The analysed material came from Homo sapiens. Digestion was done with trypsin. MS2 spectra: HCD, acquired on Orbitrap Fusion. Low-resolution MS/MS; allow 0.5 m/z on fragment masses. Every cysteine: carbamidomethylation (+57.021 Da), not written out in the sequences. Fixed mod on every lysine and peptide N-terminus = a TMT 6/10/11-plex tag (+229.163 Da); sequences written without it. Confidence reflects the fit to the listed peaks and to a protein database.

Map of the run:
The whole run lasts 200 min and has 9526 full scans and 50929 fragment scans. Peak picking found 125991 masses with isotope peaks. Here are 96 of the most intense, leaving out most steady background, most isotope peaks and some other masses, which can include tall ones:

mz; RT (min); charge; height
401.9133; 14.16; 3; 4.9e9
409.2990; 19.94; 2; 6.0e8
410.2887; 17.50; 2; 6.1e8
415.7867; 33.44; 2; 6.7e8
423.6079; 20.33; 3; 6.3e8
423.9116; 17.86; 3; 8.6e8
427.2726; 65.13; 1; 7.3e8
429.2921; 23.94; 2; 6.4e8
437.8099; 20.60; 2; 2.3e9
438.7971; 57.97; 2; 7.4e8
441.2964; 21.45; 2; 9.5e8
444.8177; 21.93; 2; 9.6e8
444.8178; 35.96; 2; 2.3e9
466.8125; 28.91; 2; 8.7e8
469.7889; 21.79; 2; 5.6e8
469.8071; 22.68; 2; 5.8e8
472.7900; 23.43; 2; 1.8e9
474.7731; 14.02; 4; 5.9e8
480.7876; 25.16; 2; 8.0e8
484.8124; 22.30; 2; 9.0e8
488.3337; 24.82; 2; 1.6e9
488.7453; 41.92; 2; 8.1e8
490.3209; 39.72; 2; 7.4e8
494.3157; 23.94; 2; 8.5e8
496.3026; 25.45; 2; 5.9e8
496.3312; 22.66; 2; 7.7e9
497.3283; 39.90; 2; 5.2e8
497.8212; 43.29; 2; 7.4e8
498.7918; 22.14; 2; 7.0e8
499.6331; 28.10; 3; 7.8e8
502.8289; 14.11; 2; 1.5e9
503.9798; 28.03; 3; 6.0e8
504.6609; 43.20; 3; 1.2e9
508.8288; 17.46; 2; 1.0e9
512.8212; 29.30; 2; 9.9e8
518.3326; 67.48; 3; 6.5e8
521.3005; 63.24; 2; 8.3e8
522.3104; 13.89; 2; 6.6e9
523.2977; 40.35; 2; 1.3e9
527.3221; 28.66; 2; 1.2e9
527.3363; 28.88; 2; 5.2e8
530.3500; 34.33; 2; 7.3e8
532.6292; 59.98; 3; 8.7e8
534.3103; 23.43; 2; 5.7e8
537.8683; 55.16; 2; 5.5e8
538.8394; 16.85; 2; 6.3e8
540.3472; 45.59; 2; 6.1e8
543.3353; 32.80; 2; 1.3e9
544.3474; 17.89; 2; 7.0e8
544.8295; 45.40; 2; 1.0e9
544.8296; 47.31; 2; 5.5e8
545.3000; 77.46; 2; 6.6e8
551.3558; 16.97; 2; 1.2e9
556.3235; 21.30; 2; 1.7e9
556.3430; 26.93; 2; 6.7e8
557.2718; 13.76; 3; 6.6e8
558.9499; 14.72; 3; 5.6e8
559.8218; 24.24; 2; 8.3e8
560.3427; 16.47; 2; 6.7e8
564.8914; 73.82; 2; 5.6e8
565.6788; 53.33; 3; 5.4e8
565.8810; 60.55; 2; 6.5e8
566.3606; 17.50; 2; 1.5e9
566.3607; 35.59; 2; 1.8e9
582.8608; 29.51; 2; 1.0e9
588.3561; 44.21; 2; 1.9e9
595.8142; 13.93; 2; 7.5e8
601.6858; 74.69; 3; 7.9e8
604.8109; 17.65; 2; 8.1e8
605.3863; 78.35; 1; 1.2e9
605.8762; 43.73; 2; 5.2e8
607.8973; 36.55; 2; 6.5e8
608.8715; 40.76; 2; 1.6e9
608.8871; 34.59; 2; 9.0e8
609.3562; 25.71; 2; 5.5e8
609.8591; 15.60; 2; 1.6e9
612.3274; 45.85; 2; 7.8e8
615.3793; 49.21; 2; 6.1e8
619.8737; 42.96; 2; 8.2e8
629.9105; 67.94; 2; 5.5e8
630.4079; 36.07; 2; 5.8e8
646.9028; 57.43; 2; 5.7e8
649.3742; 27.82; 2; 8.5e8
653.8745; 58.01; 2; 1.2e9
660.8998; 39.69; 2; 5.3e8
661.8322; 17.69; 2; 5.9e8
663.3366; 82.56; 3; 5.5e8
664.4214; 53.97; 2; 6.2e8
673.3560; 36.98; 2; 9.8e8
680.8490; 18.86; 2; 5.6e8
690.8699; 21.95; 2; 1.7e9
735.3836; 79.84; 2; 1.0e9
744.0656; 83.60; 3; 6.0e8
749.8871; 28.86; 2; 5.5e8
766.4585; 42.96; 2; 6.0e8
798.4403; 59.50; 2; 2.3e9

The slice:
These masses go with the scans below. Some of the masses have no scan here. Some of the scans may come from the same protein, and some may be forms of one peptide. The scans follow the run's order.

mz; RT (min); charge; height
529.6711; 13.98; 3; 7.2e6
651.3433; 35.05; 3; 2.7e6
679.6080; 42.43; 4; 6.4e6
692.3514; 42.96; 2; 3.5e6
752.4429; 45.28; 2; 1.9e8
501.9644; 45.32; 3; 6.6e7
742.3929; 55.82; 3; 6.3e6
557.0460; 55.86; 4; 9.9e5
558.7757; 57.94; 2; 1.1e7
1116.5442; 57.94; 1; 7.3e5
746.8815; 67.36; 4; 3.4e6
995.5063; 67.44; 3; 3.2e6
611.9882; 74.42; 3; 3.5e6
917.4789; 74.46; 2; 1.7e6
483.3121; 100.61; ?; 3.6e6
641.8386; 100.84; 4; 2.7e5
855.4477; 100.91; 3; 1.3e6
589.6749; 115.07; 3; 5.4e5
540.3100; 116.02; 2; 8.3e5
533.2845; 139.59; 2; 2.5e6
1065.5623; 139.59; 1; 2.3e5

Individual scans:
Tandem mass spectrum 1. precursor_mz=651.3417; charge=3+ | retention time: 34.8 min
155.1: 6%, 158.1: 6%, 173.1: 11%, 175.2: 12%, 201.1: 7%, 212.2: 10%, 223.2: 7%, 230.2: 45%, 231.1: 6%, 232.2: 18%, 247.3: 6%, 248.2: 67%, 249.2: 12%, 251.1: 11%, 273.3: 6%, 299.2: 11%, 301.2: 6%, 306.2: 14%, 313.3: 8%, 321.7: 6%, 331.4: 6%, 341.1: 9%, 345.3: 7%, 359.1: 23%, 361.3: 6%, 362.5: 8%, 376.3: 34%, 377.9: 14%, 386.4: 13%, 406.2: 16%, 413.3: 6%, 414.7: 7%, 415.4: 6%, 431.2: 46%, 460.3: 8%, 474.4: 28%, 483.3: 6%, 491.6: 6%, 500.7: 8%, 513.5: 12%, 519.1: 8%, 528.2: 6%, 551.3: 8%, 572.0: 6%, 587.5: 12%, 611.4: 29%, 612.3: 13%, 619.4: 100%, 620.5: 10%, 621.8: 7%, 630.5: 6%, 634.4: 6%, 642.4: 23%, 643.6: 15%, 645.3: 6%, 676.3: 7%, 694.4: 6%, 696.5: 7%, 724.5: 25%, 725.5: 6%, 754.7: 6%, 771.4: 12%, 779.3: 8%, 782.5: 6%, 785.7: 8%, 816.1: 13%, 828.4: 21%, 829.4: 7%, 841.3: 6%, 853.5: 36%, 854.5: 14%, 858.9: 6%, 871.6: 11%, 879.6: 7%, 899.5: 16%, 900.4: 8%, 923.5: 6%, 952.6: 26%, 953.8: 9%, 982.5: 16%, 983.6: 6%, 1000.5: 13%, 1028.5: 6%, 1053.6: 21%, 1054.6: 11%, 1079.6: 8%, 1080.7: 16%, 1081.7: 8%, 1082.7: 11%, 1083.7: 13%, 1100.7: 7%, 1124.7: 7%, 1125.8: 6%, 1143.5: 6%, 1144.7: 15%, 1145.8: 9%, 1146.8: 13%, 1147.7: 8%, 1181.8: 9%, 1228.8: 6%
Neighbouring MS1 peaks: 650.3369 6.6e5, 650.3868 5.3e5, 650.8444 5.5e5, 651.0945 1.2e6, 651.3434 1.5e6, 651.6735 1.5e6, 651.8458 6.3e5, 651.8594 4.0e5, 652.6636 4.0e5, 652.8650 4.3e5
Sequences that fit:
  SNPNEGATVEIHLEGR | very strong, 99%
From: Peptidyl-prolyl cis-trans isomerase FKBP5 (FKBP5, Q13451)
Peak labels: 431.2 [b2]; 853.5 [y7]; 611.4 [y5]; 474.4 [y4]; 952.6 [y8]; 724.5 [y6]; 642.4 [b4]; 828.4 [b6]; 1053.6 [y9]; 232.2 [y2]; 982.5 [b8-H2O]; 899.5 [b7]; 854.5 [y7 13C]; 306.2 [y5(2+)]; 612.3 [y5 13C]; 1000.5 [b8]; 175.2 [y1]; 771.4 [b5]; 1054.6 [y9 13C]; 1181.8 [y11]; 953.8 [y8 13C]; 900.4 [b7 13C]; 500.7 [b8(2+)]; 829.4 [b6 13C]; 1124.7 [y10]; 361.3 [y3]; 725.5 [y6 13C]; 413.3 [b2-H2O]; 1228.8 [b10]; 1125.8 [y10 13C]

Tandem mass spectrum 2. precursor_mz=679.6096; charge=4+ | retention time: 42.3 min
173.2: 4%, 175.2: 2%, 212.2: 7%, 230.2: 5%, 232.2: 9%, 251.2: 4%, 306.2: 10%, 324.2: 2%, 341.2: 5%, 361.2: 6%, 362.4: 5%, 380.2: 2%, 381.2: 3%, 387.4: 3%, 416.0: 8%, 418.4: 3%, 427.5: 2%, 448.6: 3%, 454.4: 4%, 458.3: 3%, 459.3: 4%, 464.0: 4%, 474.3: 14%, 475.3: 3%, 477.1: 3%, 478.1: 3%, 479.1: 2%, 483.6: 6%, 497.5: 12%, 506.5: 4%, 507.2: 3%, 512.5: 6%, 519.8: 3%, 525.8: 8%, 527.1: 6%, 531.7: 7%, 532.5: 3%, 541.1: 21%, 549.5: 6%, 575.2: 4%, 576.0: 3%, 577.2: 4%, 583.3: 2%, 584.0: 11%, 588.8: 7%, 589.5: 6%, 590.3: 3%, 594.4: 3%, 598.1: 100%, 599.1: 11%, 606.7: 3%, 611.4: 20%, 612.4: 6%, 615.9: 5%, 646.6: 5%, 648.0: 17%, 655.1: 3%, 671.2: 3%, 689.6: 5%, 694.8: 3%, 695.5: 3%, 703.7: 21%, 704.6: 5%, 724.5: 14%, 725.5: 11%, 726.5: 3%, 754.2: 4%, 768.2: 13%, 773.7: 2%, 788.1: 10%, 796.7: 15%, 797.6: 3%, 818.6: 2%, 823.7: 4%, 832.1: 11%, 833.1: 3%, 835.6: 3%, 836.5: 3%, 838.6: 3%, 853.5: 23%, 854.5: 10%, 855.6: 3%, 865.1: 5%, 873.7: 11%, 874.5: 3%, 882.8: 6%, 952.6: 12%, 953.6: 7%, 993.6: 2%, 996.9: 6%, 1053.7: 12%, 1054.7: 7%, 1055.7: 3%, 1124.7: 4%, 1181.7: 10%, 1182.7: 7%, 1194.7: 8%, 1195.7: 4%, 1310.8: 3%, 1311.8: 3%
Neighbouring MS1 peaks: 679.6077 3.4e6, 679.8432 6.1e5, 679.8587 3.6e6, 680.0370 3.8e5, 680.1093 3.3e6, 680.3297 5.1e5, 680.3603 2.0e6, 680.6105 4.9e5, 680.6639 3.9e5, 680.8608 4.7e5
Relative to scan 1, this peptide measures about 763.41 Da heavier. Recurring here: that scan's y5, y5(2+), y6, y7, y8, y9, y10 and y11. Shifted by that mass: scan 1's b2 to 1194.7 (b7 here).
Sequences that fit:
  KGEGYSNPNEGATVEIHLEGR | very strong, 99%
From: Peptidyl-prolyl cis-trans isomerase FKBP5 (FKBP5, Q13451)
Peak labels: 598.1 [b7(2+)]; 853.5 [y7]; 541.1 [b6(2+)]; 703.7 [b9(2+)]; 611.4 [y5]; 796.7 [b11(2+)]; 724.5 [y6]; 474.3 [y4]; 768.2 [b10(2+)]; 497.5 [b5(2+)]; 1053.7 [y9]; 952.6 [y8]; 873.7 [b13-H2O(2+)]; 832.1 [b12(2+)]; 306.2 [y5(2+)]; 854.5 [y7 13C]; 1181.7 [y11]; 232.2 [y2]; 1194.7 [b7]; 1054.7 [y9 13C]; 953.6 [y8 13C]; 1182.7 [y11 13C]; 612.4 [y5 13C]; 361.2 [y3]; 1124.7 [y10]; 1195.7 [b7 13C]; 475.3 [y4 13C]; 1310.8 [y12]; 1311.8 [y12 13C]; 175.2 [y1]; 818.6 [y15(2+)]; 993.6 [b5]

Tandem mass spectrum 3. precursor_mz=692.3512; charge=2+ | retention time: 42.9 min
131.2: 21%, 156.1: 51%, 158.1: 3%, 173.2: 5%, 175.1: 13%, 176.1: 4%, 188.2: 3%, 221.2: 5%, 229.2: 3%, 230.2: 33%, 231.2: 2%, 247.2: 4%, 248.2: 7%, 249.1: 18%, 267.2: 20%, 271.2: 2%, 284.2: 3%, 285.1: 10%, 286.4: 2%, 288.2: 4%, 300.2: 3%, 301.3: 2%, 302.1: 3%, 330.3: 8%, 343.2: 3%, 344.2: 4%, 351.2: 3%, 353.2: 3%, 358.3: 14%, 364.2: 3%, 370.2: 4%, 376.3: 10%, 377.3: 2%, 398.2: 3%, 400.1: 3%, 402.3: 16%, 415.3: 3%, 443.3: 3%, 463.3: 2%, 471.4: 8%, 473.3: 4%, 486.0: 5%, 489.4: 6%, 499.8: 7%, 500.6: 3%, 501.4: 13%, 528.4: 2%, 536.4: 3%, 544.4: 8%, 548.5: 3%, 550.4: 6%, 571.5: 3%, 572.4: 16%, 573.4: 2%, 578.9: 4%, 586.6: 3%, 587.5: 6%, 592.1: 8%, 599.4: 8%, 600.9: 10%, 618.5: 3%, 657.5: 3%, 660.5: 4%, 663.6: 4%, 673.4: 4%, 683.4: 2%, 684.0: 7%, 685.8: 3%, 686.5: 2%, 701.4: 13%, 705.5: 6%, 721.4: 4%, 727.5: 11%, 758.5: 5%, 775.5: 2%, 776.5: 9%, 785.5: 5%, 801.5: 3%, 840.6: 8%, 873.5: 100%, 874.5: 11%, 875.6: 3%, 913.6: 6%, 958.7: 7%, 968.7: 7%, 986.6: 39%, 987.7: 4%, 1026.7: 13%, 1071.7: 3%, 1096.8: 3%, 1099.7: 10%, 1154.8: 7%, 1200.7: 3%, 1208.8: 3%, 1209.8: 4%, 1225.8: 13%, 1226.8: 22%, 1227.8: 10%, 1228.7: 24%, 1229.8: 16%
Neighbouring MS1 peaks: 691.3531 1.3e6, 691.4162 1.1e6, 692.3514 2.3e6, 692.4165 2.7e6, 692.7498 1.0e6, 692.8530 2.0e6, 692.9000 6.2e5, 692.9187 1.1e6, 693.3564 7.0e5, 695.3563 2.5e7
Sequences that fit:
  GDVAEGDLIEH | very strong, 99%
From: Heterogeneous nuclear ribonucleoprotein A0 (HNRNPA0, Q13151)
Peak labels: 873.5 [b7]; 156.1 [y1]; 986.6 [b8]; 1228.7 [b10]; 267.2 [y2-H2O]; 1229.8 [b10 13C]; 402.3 [b2]; 572.4 [b4]; 701.4 [b5]; 501.4 [b3]; 874.5 [b7 13C]; 285.1 [y2]; 1099.7 [b9]; 544.4 [a4]; 968.7 [b8-H2O]; 758.5 [b6]; 473.3 [a3]; 987.7 [b8 13C]; 673.4 [a5]; 1071.7 [a9]; 398.2 [y3]; 1200.7 [a10]; 573.4 [b4 13C]

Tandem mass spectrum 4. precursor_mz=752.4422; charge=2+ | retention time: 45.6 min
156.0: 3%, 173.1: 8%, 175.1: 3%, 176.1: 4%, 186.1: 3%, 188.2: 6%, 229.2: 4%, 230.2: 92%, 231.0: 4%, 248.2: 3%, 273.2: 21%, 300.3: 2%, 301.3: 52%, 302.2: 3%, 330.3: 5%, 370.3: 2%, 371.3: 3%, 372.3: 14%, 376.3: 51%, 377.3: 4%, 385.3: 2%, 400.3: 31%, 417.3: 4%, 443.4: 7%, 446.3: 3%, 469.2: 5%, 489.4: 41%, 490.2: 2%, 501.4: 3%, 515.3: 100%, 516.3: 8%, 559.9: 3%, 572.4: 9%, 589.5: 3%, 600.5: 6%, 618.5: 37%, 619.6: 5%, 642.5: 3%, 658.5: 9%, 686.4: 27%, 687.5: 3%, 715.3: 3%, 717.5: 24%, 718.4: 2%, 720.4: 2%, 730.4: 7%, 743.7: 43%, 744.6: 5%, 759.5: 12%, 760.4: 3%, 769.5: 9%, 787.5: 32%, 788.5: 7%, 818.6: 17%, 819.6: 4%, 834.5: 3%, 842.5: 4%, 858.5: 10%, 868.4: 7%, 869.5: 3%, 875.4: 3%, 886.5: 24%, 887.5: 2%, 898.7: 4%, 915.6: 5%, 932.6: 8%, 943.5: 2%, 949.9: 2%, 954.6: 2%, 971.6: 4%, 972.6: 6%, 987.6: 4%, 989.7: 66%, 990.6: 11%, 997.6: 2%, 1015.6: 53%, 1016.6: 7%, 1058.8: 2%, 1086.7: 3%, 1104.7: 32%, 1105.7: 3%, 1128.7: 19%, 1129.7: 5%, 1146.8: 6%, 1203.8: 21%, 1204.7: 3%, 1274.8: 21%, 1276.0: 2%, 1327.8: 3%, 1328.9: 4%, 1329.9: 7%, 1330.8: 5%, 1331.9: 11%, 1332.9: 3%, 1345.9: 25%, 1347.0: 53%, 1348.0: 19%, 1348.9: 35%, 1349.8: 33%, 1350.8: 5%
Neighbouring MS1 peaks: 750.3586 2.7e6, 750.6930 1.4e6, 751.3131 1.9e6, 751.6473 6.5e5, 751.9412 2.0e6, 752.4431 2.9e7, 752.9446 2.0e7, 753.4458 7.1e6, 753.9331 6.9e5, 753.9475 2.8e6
Sequences that fit:
  AVDGNTVELK | very strong, 99%
From: Heterogeneous nuclear ribonucleoprotein A0 (HNRNPA0, Q13151)
Peak labels: 515.3 [b3]; 989.7 [y7]; 1015.6 [b8]; 301.3 [b1]; 376.3 [y1]; 743.7 [precursor-H2O(2+)]; 489.4 [y2]; 618.5 [y3]; 1104.7 [y8]; 787.5 [b6]; 400.3 [b2]; 686.4 [b5]; 886.5 [b7]; 717.5 [y4]; 1203.8 [y9]; 273.2 [a1]; 1128.7 [b9]; 818.6 [y5]; 372.3 [a2]; 759.5 [a6]; 990.6 [y7 13C]; 858.5 [a7]; 572.4 [b4]; 769.5 [b6-H2O]; 658.5 [a5]; 932.6 [y6]; 516.3 [b3 13C]; 1016.6 [b8 13C]; 788.5 [b6 13C]; 600.5 [y3-H2O]; 972.6 [y7-NH3]; 1129.7 [b9 13C]; 915.6 [y6-NH3]; 619.6 [y3 13C]; 987.6 [a8]; 819.6 [y5 13C]; 971.6 [y7-H2O]; 377.3 [y1 13C]; 687.5 [b5 13C]; 1105.7 [y8 13C]; 1086.7 [y8-H2O]; 1204.7 [y9 13C]; 887.5 [b7 13C]; 718.4 [y4 13C]; 997.6 [b8-H2O]

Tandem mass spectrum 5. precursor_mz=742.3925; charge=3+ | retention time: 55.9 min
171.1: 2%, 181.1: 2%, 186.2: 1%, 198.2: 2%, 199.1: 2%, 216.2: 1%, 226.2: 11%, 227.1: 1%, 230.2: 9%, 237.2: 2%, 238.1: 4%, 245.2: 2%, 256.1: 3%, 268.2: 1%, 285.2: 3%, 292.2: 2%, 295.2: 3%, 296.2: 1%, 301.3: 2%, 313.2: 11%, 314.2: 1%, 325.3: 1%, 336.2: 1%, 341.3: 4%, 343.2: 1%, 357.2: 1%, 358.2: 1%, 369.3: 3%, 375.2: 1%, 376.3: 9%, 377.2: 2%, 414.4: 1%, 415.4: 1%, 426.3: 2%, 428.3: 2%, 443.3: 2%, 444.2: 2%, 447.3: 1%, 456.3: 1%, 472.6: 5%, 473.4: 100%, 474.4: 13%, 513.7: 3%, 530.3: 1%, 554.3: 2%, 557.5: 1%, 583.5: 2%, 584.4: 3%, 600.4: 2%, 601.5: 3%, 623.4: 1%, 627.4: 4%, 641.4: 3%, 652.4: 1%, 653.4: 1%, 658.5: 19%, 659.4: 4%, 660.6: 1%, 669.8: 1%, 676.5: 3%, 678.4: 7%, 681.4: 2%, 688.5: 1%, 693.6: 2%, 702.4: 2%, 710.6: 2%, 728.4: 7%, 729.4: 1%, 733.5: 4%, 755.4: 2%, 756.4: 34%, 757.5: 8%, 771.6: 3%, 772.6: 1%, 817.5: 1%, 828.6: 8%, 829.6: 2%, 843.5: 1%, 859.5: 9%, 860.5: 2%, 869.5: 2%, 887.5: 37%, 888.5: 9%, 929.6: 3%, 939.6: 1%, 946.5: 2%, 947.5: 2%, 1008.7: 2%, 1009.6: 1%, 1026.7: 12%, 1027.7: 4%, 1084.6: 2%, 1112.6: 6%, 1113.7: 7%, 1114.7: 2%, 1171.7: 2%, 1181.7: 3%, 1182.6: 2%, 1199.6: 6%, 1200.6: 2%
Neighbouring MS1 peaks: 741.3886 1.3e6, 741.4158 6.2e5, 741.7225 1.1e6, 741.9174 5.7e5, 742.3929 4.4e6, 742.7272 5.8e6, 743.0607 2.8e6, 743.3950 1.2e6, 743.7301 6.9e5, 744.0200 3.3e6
Sequences that fit:
  AGDPGEMPQSPTGLGQPK | very strong, 99%
From: Bromodomain adjacent to zinc finger domain protein 2A (BAZ2A, Q9UIF9)
Peak labels: 473.4 [y2]; 887.5 [b7]; 756.4 [b6]; 658.5 [y4]; 474.4 [y2 13C]; 1026.7 [y8]; 376.3 [y1]; 888.5 [b7 13C]; 859.5 [a7]; 757.5 [b6 13C]; 1113.7 [y9]; 1112.6 [b9]; 1199.6 [b10]; 627.4 [b5]; 1027.7 [y8 13C]; 659.4 [y4 13C]; 584.4 [y3-NH3]; 929.6 [y7]; 641.4 [y4-NH3]; 771.6 [y5]; 601.5 [y3]; 1181.7 [b10-H2O]; 1200.6 [b10 13C]; 301.3 [b1]; 1114.7 [y9 13C]; 1182.6 [b10-H2O 13C]; 377.2 [y1 13C]; 772.6 [y5 13C]

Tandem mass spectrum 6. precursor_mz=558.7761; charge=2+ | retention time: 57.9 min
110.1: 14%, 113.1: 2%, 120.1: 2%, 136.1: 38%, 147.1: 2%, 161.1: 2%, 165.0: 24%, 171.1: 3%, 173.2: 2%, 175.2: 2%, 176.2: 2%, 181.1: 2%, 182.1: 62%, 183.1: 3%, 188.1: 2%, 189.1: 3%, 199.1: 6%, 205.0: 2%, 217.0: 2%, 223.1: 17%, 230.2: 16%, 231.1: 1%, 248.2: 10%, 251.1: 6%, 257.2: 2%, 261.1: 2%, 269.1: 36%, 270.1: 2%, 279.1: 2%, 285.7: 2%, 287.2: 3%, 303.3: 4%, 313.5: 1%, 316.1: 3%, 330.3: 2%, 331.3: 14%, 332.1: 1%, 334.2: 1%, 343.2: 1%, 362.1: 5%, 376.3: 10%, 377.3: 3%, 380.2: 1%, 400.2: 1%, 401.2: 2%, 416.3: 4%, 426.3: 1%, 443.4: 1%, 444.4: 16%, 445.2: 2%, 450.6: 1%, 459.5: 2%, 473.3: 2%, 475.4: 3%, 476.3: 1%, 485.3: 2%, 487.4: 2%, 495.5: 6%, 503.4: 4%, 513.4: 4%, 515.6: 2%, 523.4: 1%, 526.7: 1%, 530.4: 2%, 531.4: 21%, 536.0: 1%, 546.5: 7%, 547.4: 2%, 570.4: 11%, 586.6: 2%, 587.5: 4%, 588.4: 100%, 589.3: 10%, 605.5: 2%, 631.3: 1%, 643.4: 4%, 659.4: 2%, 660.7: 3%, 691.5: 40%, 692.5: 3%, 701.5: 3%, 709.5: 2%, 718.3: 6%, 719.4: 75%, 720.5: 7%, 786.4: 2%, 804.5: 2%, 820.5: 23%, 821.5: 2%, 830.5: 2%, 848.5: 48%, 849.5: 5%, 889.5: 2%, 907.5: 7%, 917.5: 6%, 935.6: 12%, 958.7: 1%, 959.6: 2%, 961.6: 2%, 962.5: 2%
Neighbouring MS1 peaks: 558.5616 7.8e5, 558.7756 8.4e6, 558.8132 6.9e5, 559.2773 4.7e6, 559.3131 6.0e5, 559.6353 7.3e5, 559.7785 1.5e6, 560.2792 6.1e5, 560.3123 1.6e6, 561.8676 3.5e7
Sequences that fit:
  TLSGMESY | very strong, 99%
From: T-complex protein 1 subunit delta (CCT4, P50991)
Peak labels: 588.4 [b4]; 719.4 [b5]; 182.1 [y1]; 848.5 [b6]; 691.5 [a5]; 136.1 [Y immonium]; 269.1 [y2]; 820.5 [a6]; 531.4 [b3]; 444.4 [b2]; 331.3 [b1]; 935.6 [b7]; 570.4 [b4-H2O]; 589.3 [b4 13C]; 907.5 [a7]; 720.5 [b5 13C]; 251.1 [y2-H2O]; 917.5 [b7-H2O]; 849.5 [b6 13C]; 303.3 [a1]; 513.4 [b3-H2O]; 503.4 [a3]; 416.3 [a2]; 701.5 [b5-H2O]; 445.2 [b2 13C]

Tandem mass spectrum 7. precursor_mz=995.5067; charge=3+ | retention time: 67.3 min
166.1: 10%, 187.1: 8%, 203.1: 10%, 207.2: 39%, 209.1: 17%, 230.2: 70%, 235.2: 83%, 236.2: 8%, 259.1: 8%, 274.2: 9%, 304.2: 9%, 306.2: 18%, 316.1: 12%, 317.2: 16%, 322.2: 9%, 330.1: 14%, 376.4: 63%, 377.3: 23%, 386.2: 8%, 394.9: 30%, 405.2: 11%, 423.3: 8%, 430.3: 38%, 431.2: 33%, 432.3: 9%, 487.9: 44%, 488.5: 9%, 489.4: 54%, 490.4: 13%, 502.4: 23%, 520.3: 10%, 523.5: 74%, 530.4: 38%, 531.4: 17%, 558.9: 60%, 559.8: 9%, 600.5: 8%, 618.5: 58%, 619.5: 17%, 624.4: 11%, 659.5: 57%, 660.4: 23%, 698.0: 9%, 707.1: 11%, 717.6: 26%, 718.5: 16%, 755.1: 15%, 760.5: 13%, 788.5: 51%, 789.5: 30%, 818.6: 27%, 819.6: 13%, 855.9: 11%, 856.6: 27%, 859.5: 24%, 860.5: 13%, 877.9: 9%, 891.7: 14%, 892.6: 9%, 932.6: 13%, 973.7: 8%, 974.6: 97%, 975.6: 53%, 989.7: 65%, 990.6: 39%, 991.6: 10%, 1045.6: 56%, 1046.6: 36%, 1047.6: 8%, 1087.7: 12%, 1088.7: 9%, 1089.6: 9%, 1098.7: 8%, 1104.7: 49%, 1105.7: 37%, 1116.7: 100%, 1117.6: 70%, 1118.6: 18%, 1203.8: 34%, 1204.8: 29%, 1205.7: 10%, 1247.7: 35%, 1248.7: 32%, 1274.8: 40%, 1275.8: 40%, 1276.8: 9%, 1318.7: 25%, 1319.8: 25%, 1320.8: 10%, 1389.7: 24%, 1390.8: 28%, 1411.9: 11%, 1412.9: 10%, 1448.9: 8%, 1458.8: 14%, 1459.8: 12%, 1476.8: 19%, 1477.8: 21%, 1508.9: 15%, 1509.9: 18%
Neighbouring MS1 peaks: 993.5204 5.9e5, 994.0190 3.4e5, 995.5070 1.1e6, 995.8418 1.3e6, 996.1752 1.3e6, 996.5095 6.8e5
Against scan 4, this peptide measures about 1480.63 Da heavier. The peaks in common include scan 4's y2, y3, y4, y5, y6, y7, y8 and y9.
Sequences that fit:
  SNVEEADAAMAASPHAVDGNTVELK | very strong, 99%
From: Heterogeneous nuclear ribonucleoprotein A0 (HNRNPA0, Q13151)
Peak labels: 1116.7 [b9]; 974.6 [b7]; 1117.6 [b9 13C]; 989.7 [y7]; 376.4 [y1]; 618.5 [y3]; 659.5 [b4]; 1045.6 [b8]; 489.4 [y2]; 975.6 [b7 13C]; 788.5 [b5]; 1104.7 [y8]; 1274.8 [y10]; 990.6 [y7 13C]; 530.4 [b3]; 1105.7 [y8 13C]; 1046.6 [b8 13C]; 1247.7 [b10]; 1203.8 [y9]; 789.5 [b5 13C]; 1204.8 [y9 13C]; 818.6 [y5]; 717.6 [y4]; 1318.7 [b11]; 1319.8 [b11 13C]; 859.5 [b6]; 1389.7 [b12]; 660.4 [b4 13C]; 502.4 [a3]; 377.3 [y1 13C]; 1477.8 [b13 13C]; 1476.8 [b13]; 531.4 [b3 13C]; 619.5 [y3 13C]; 317.2 [b1]; 1508.9 [y12]; 755.1 [y12(2+)]; 891.7 [b16(2+)]; 490.4 [y2 13C]; 932.6 [y6]; 860.5 [b6 13C]; 760.5 [a5]; 819.6 [y5 13C]; 1087.7 [y8-NH3]; 1411.9 [y11]; 1412.9 [y11 13C]; 1088.7 [y8-NH3 13C]; 600.5 [y3-H2O]

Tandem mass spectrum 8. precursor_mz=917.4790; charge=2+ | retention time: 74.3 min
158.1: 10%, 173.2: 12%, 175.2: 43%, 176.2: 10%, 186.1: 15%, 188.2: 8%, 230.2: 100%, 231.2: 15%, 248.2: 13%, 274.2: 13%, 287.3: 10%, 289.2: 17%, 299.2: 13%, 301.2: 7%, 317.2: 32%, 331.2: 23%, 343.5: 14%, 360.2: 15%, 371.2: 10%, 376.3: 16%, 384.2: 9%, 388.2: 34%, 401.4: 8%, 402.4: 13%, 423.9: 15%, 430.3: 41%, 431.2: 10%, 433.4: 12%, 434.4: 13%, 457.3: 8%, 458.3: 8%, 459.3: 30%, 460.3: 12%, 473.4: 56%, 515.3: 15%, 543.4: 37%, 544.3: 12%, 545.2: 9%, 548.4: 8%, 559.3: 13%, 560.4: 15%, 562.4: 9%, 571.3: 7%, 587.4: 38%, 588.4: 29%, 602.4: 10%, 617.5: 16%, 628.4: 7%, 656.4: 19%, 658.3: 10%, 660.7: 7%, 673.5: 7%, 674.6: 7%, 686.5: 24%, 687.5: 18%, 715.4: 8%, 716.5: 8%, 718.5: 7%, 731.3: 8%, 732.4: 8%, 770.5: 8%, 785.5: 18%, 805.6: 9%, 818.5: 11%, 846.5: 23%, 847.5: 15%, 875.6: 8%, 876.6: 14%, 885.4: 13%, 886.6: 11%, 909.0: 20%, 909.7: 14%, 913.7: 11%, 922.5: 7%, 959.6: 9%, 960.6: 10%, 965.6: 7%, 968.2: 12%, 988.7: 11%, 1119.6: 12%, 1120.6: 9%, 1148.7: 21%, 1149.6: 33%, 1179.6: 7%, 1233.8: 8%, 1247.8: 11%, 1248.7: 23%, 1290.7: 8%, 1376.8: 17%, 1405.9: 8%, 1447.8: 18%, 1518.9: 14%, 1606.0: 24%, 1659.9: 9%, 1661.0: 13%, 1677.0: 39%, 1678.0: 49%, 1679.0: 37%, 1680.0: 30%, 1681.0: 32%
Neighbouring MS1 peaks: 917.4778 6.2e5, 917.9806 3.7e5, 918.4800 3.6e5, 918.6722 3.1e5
Sequences that fit:
  SAAQVCLCLGQLER | very strong, 99%
From: Bromodomain adjacent to zinc finger domain protein 2A (BAZ2A, Q9UIF9)
Peak labels: 175.2 [y1]; 587.4 [b4]; 388.2 [b2]; 317.2 [b1]; 459.3 [b3]; 686.5 [b5]; 846.5 [b6]; 1148.7 [y9]; 289.2 [a1]; 847.5 [b6 13C]; 559.3 [a4]; 1119.6 [b8]; 460.3 [b3 13C]; 818.5 [a6]; 988.7 [y8]; 1247.8 [y10]; 602.4 [y5]; 1120.6 [b8 13C]; 1659.9 [b13]; 959.6 [b7]; 715.4 [y6]; 875.6 [y7]

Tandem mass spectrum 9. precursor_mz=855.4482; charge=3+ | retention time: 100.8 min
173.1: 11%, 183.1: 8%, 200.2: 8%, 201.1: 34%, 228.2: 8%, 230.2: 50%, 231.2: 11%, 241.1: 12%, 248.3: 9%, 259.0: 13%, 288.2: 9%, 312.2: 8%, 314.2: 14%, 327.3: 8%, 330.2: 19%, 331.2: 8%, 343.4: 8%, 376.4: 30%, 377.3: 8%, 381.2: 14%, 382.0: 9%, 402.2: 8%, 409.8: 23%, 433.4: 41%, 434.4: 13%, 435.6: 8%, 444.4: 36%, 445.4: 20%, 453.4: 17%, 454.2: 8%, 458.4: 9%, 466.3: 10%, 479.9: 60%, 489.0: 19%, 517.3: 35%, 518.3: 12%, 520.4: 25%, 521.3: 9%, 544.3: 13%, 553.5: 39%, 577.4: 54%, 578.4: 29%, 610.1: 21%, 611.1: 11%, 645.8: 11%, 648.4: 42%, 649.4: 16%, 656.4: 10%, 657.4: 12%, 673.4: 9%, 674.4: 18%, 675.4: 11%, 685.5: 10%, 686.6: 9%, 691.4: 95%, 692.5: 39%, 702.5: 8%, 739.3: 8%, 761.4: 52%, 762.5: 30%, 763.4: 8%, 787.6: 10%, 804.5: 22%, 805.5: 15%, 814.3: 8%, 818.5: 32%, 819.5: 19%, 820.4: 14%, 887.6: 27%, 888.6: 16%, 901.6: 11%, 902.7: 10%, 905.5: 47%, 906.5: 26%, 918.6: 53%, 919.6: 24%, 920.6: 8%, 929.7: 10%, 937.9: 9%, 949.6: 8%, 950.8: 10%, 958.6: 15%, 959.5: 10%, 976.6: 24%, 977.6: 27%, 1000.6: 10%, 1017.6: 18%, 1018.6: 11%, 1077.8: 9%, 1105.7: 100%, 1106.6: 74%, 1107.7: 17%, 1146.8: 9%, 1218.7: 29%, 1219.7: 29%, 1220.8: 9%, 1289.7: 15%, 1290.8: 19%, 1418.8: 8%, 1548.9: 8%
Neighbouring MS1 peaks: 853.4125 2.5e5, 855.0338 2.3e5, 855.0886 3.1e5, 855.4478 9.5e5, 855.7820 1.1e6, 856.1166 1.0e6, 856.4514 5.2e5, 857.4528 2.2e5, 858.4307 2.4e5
Sequences that fit:
  TADMLGSAELAEEVNLNGSGK | very strong, 99%
From: T-complex protein 1 subunit delta (CCT4, P50991)
Peak labels: 1105.7 [b9]; 691.4 [y5]; 1106.6 [b9 13C]; 577.4 [y4]; 918.6 [y7]; 761.4 [b5]; 905.5 [b7]; 648.4 [b4]; 433.4 [y2]; 553.5 [b9(2+)]; 692.5 [y5 13C]; 517.3 [b3]; 818.5 [b6]; 762.5 [b5 13C]; 376.4 [y1]; 1218.7 [b10]; 887.6 [b7-H2O]; 906.5 [b7 13C]; 520.4 [y3]; 976.6 [b8]; 919.6 [y7 13C]; 804.5 [y6]; 610.1 [b10(2+)]; 819.5 [b6 13C]; 1017.6 [y8]; 888.6 [b7-H2O 13C]; 649.4 [b4 13C]; 1289.7 [b11]; 805.5 [y6 13C]; 434.4 [y2 13C]; 518.3 [b3 13C]; 1018.6 [y8 13C]; 901.6 [y7-NH3]; 1000.6 [y8-NH3]; 787.6 [y6-NH3]; 1146.8 [y9]; 673.4 [y5-H2O]; 521.3 [y3 13C]; 1418.8 [b12]; 377.3 [y1 13C]; 402.2 [b2]

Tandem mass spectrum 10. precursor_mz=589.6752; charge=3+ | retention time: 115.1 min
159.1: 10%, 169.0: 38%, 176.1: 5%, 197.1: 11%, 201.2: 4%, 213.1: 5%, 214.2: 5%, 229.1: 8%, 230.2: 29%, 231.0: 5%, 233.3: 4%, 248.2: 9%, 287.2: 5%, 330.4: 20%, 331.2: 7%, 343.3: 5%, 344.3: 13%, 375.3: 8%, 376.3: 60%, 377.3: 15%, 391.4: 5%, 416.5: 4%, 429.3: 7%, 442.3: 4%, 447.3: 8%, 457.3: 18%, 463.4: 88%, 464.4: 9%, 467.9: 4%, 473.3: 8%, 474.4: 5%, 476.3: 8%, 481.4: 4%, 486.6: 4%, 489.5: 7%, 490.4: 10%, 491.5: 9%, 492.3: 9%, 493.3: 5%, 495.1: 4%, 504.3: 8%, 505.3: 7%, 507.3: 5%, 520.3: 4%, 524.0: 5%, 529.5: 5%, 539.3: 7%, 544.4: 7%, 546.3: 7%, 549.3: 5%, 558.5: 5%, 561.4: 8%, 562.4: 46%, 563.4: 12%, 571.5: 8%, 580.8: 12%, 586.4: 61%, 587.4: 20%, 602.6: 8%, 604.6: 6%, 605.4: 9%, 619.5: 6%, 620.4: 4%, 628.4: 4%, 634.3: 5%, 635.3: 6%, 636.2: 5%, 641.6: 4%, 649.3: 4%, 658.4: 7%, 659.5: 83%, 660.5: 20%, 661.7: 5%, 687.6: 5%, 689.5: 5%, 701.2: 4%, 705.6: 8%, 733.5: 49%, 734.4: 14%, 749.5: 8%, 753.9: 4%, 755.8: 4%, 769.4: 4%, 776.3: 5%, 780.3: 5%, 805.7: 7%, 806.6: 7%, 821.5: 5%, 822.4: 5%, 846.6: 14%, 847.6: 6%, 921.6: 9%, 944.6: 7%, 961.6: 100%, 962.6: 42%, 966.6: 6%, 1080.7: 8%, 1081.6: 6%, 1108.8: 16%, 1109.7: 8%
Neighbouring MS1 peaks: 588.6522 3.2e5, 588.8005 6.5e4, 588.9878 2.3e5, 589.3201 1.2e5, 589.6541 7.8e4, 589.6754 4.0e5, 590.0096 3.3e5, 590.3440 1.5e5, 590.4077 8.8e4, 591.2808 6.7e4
Sequences that fit:
  NLEFLDFPVSK | very strong, 99%
From: Zinc finger protein 483 (ZNF483, Q8TF39)
Peak labels: 961.6 [b6]; 463.4 [y2]; 659.5 [y4]; 586.4 [b3]; 376.3 [y1]; 733.5 [b4]; 562.4 [y3]; 962.6 [b6 13C]; 587.4 [b3 13C]; 330.4 [y4(2+)]; 660.5 [y4 13C]; 457.3 [b2]; 377.3 [y1 13C]; 846.6 [b5]; 734.4 [b4 13C]; 344.3 [b1]; 563.4 [y3 13C]; 464.4 [y2 13C]; 921.6 [y6]; 806.6 [y5]; 429.3 [a2]; 544.4 [y3-H2O]; 847.6 [b5 13C]

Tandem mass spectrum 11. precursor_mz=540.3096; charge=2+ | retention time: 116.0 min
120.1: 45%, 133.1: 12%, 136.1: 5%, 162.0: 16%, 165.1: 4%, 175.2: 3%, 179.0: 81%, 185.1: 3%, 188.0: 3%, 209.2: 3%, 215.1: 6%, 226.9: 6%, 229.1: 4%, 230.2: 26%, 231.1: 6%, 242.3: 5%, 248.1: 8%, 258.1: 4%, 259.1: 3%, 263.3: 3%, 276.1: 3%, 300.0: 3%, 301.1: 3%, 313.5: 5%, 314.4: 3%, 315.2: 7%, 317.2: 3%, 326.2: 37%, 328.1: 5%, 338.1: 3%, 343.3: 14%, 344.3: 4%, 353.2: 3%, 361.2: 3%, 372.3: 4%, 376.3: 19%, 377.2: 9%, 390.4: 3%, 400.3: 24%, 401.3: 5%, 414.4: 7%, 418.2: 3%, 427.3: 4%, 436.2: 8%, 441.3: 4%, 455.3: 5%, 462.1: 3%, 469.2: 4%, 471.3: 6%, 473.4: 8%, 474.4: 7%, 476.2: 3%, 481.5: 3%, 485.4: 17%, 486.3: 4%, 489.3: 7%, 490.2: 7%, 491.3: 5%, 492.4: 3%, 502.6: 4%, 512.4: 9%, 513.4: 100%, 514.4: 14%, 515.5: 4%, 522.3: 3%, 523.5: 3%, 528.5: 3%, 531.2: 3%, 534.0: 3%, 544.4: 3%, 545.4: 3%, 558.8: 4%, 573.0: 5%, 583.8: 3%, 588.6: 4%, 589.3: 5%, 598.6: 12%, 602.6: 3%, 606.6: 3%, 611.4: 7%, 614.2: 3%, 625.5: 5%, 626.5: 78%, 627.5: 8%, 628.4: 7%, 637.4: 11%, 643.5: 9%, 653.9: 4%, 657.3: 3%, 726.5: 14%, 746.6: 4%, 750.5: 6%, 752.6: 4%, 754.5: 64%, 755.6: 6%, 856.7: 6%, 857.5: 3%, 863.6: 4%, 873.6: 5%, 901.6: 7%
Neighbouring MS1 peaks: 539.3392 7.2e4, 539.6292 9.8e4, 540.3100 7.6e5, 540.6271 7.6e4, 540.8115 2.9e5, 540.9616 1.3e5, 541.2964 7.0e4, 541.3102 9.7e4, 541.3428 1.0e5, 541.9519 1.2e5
Sequences that fit:
  IGLIQFC | very strong, 98%
From: T-complex protein 1 subunit delta (CCT4, P50991)
Peak labels: 513.4 [b3]; 179.0 [y1]; 626.5 [b4]; 754.5 [b5]; 120.1 [F immonium]; 326.2 [y2]; 400.3 [b2]; 485.4 [a3]; 343.3 [b1]; 726.5 [a5]; 514.4 [b3 13C]; 627.5 [b4 13C]; 436.2 [y3-H2O]; 901.6 [b6]; 755.6 [b5 13C]; 401.3 [b2 13C]

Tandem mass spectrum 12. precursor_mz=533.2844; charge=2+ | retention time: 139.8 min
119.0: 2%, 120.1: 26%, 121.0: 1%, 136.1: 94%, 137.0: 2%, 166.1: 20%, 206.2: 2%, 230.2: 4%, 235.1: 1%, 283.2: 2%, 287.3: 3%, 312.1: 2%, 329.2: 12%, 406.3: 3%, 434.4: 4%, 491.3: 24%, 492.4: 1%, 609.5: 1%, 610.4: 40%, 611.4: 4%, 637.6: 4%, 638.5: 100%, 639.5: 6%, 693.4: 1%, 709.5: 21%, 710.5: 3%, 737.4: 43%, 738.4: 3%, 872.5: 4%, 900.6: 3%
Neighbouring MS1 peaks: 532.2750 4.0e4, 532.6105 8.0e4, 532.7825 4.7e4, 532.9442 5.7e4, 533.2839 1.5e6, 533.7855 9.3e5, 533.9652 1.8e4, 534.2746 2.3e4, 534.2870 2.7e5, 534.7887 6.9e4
Sequences that fit:
  GFGFVYF | very strong, 99%
From: Heterogeneous nuclear ribonucleoprotein A0 (HNRNPA0, Q13151)
Peak labels: 638.5 [b4]; 136.1 [Y immonium]; 737.4 [b5]; 610.4 [a4]; 120.1 [F immonium]; 491.3 [b3]; 709.5 [a5]; 166.1 [y1]; 329.2 [y2]; 639.5 [b4 13C]; 872.5 [a6]; 434.4 [b2]; 406.3 [a2]; 738.4 [b5 13C]; 900.6 [b6]; 287.3 [b1]; 492.4 [b3 13C]

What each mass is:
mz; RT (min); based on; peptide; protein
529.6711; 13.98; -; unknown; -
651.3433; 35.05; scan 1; SNPNEGATVEIHLEGR; FKBP5
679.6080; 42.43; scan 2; KGEGYSNPNEGATVEIHLEGR; FKBP5
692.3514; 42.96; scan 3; GDVAEGDLIEH; HNRNPA0
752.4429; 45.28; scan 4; AVDGNTVELK; HNRNPA0
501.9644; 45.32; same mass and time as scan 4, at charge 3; AVDGNTVELK; HNRNPA0
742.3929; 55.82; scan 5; AGDPGEMPQSPTGLGQPK; BAZ2A
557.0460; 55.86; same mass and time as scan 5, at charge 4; AGDPGEMPQSPTGLGQPK; BAZ2A
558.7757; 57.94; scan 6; TLSGMESY; CCT4
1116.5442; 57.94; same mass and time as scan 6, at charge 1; TLSGMESY; CCT4
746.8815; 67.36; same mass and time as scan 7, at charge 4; SNVEEADAAMAASPHAVDGNTVELK; HNRNPA0
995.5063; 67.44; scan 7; SNVEEADAAMAASPHAVDGNTVELK; HNRNPA0
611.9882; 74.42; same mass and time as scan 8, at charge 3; SAAQVCLCLGQLER; BAZ2A
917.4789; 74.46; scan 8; SAAQVCLCLGQLER; BAZ2A
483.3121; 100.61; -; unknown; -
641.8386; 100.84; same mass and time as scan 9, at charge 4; TADMLGSAELAEEVNLNGSGK; CCT4
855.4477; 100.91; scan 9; TADMLGSAELAEEVNLNGSGK; CCT4
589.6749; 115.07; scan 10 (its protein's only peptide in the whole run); NLEFLDFPVSK; ZNF483 (rests on one peptide)
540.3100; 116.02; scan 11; IGLIQFC; CCT4
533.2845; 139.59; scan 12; GFGFVYF; HNRNPA0
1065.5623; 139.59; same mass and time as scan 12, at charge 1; GFGFVYF; HNRNPA0

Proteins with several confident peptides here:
- Scans 1 and 2: 2 peptides of Peptidyl-prolyl cis-trans isomerase FKBP5 (FKBP5, Q13451). These scans cover residues 155-175 of its 457 residues.
- Scans 3, 4, 7 and 12: 4 peptides of Heterogeneous nuclear ribonucleoprotein A0 (HNRNPA0, Q13151). These scans cover residues 56-80, 107-117 and 140-146 of its 305 residues.
- Scans 5 and 8: 2 peptides of Bromodomain adjacent to zinc finger domain protein 2A (BAZ2A, Q9UIF9). These scans cover residues 1388-1405 and 1653-1666 of its 1905 residues.
- Scans 6, 9 and 11: 3 peptides of T-complex protein 1 subunit delta (CCT4, P50991). These scans cover residues 246-252, 352-372 and 442-449 of its 539 residues.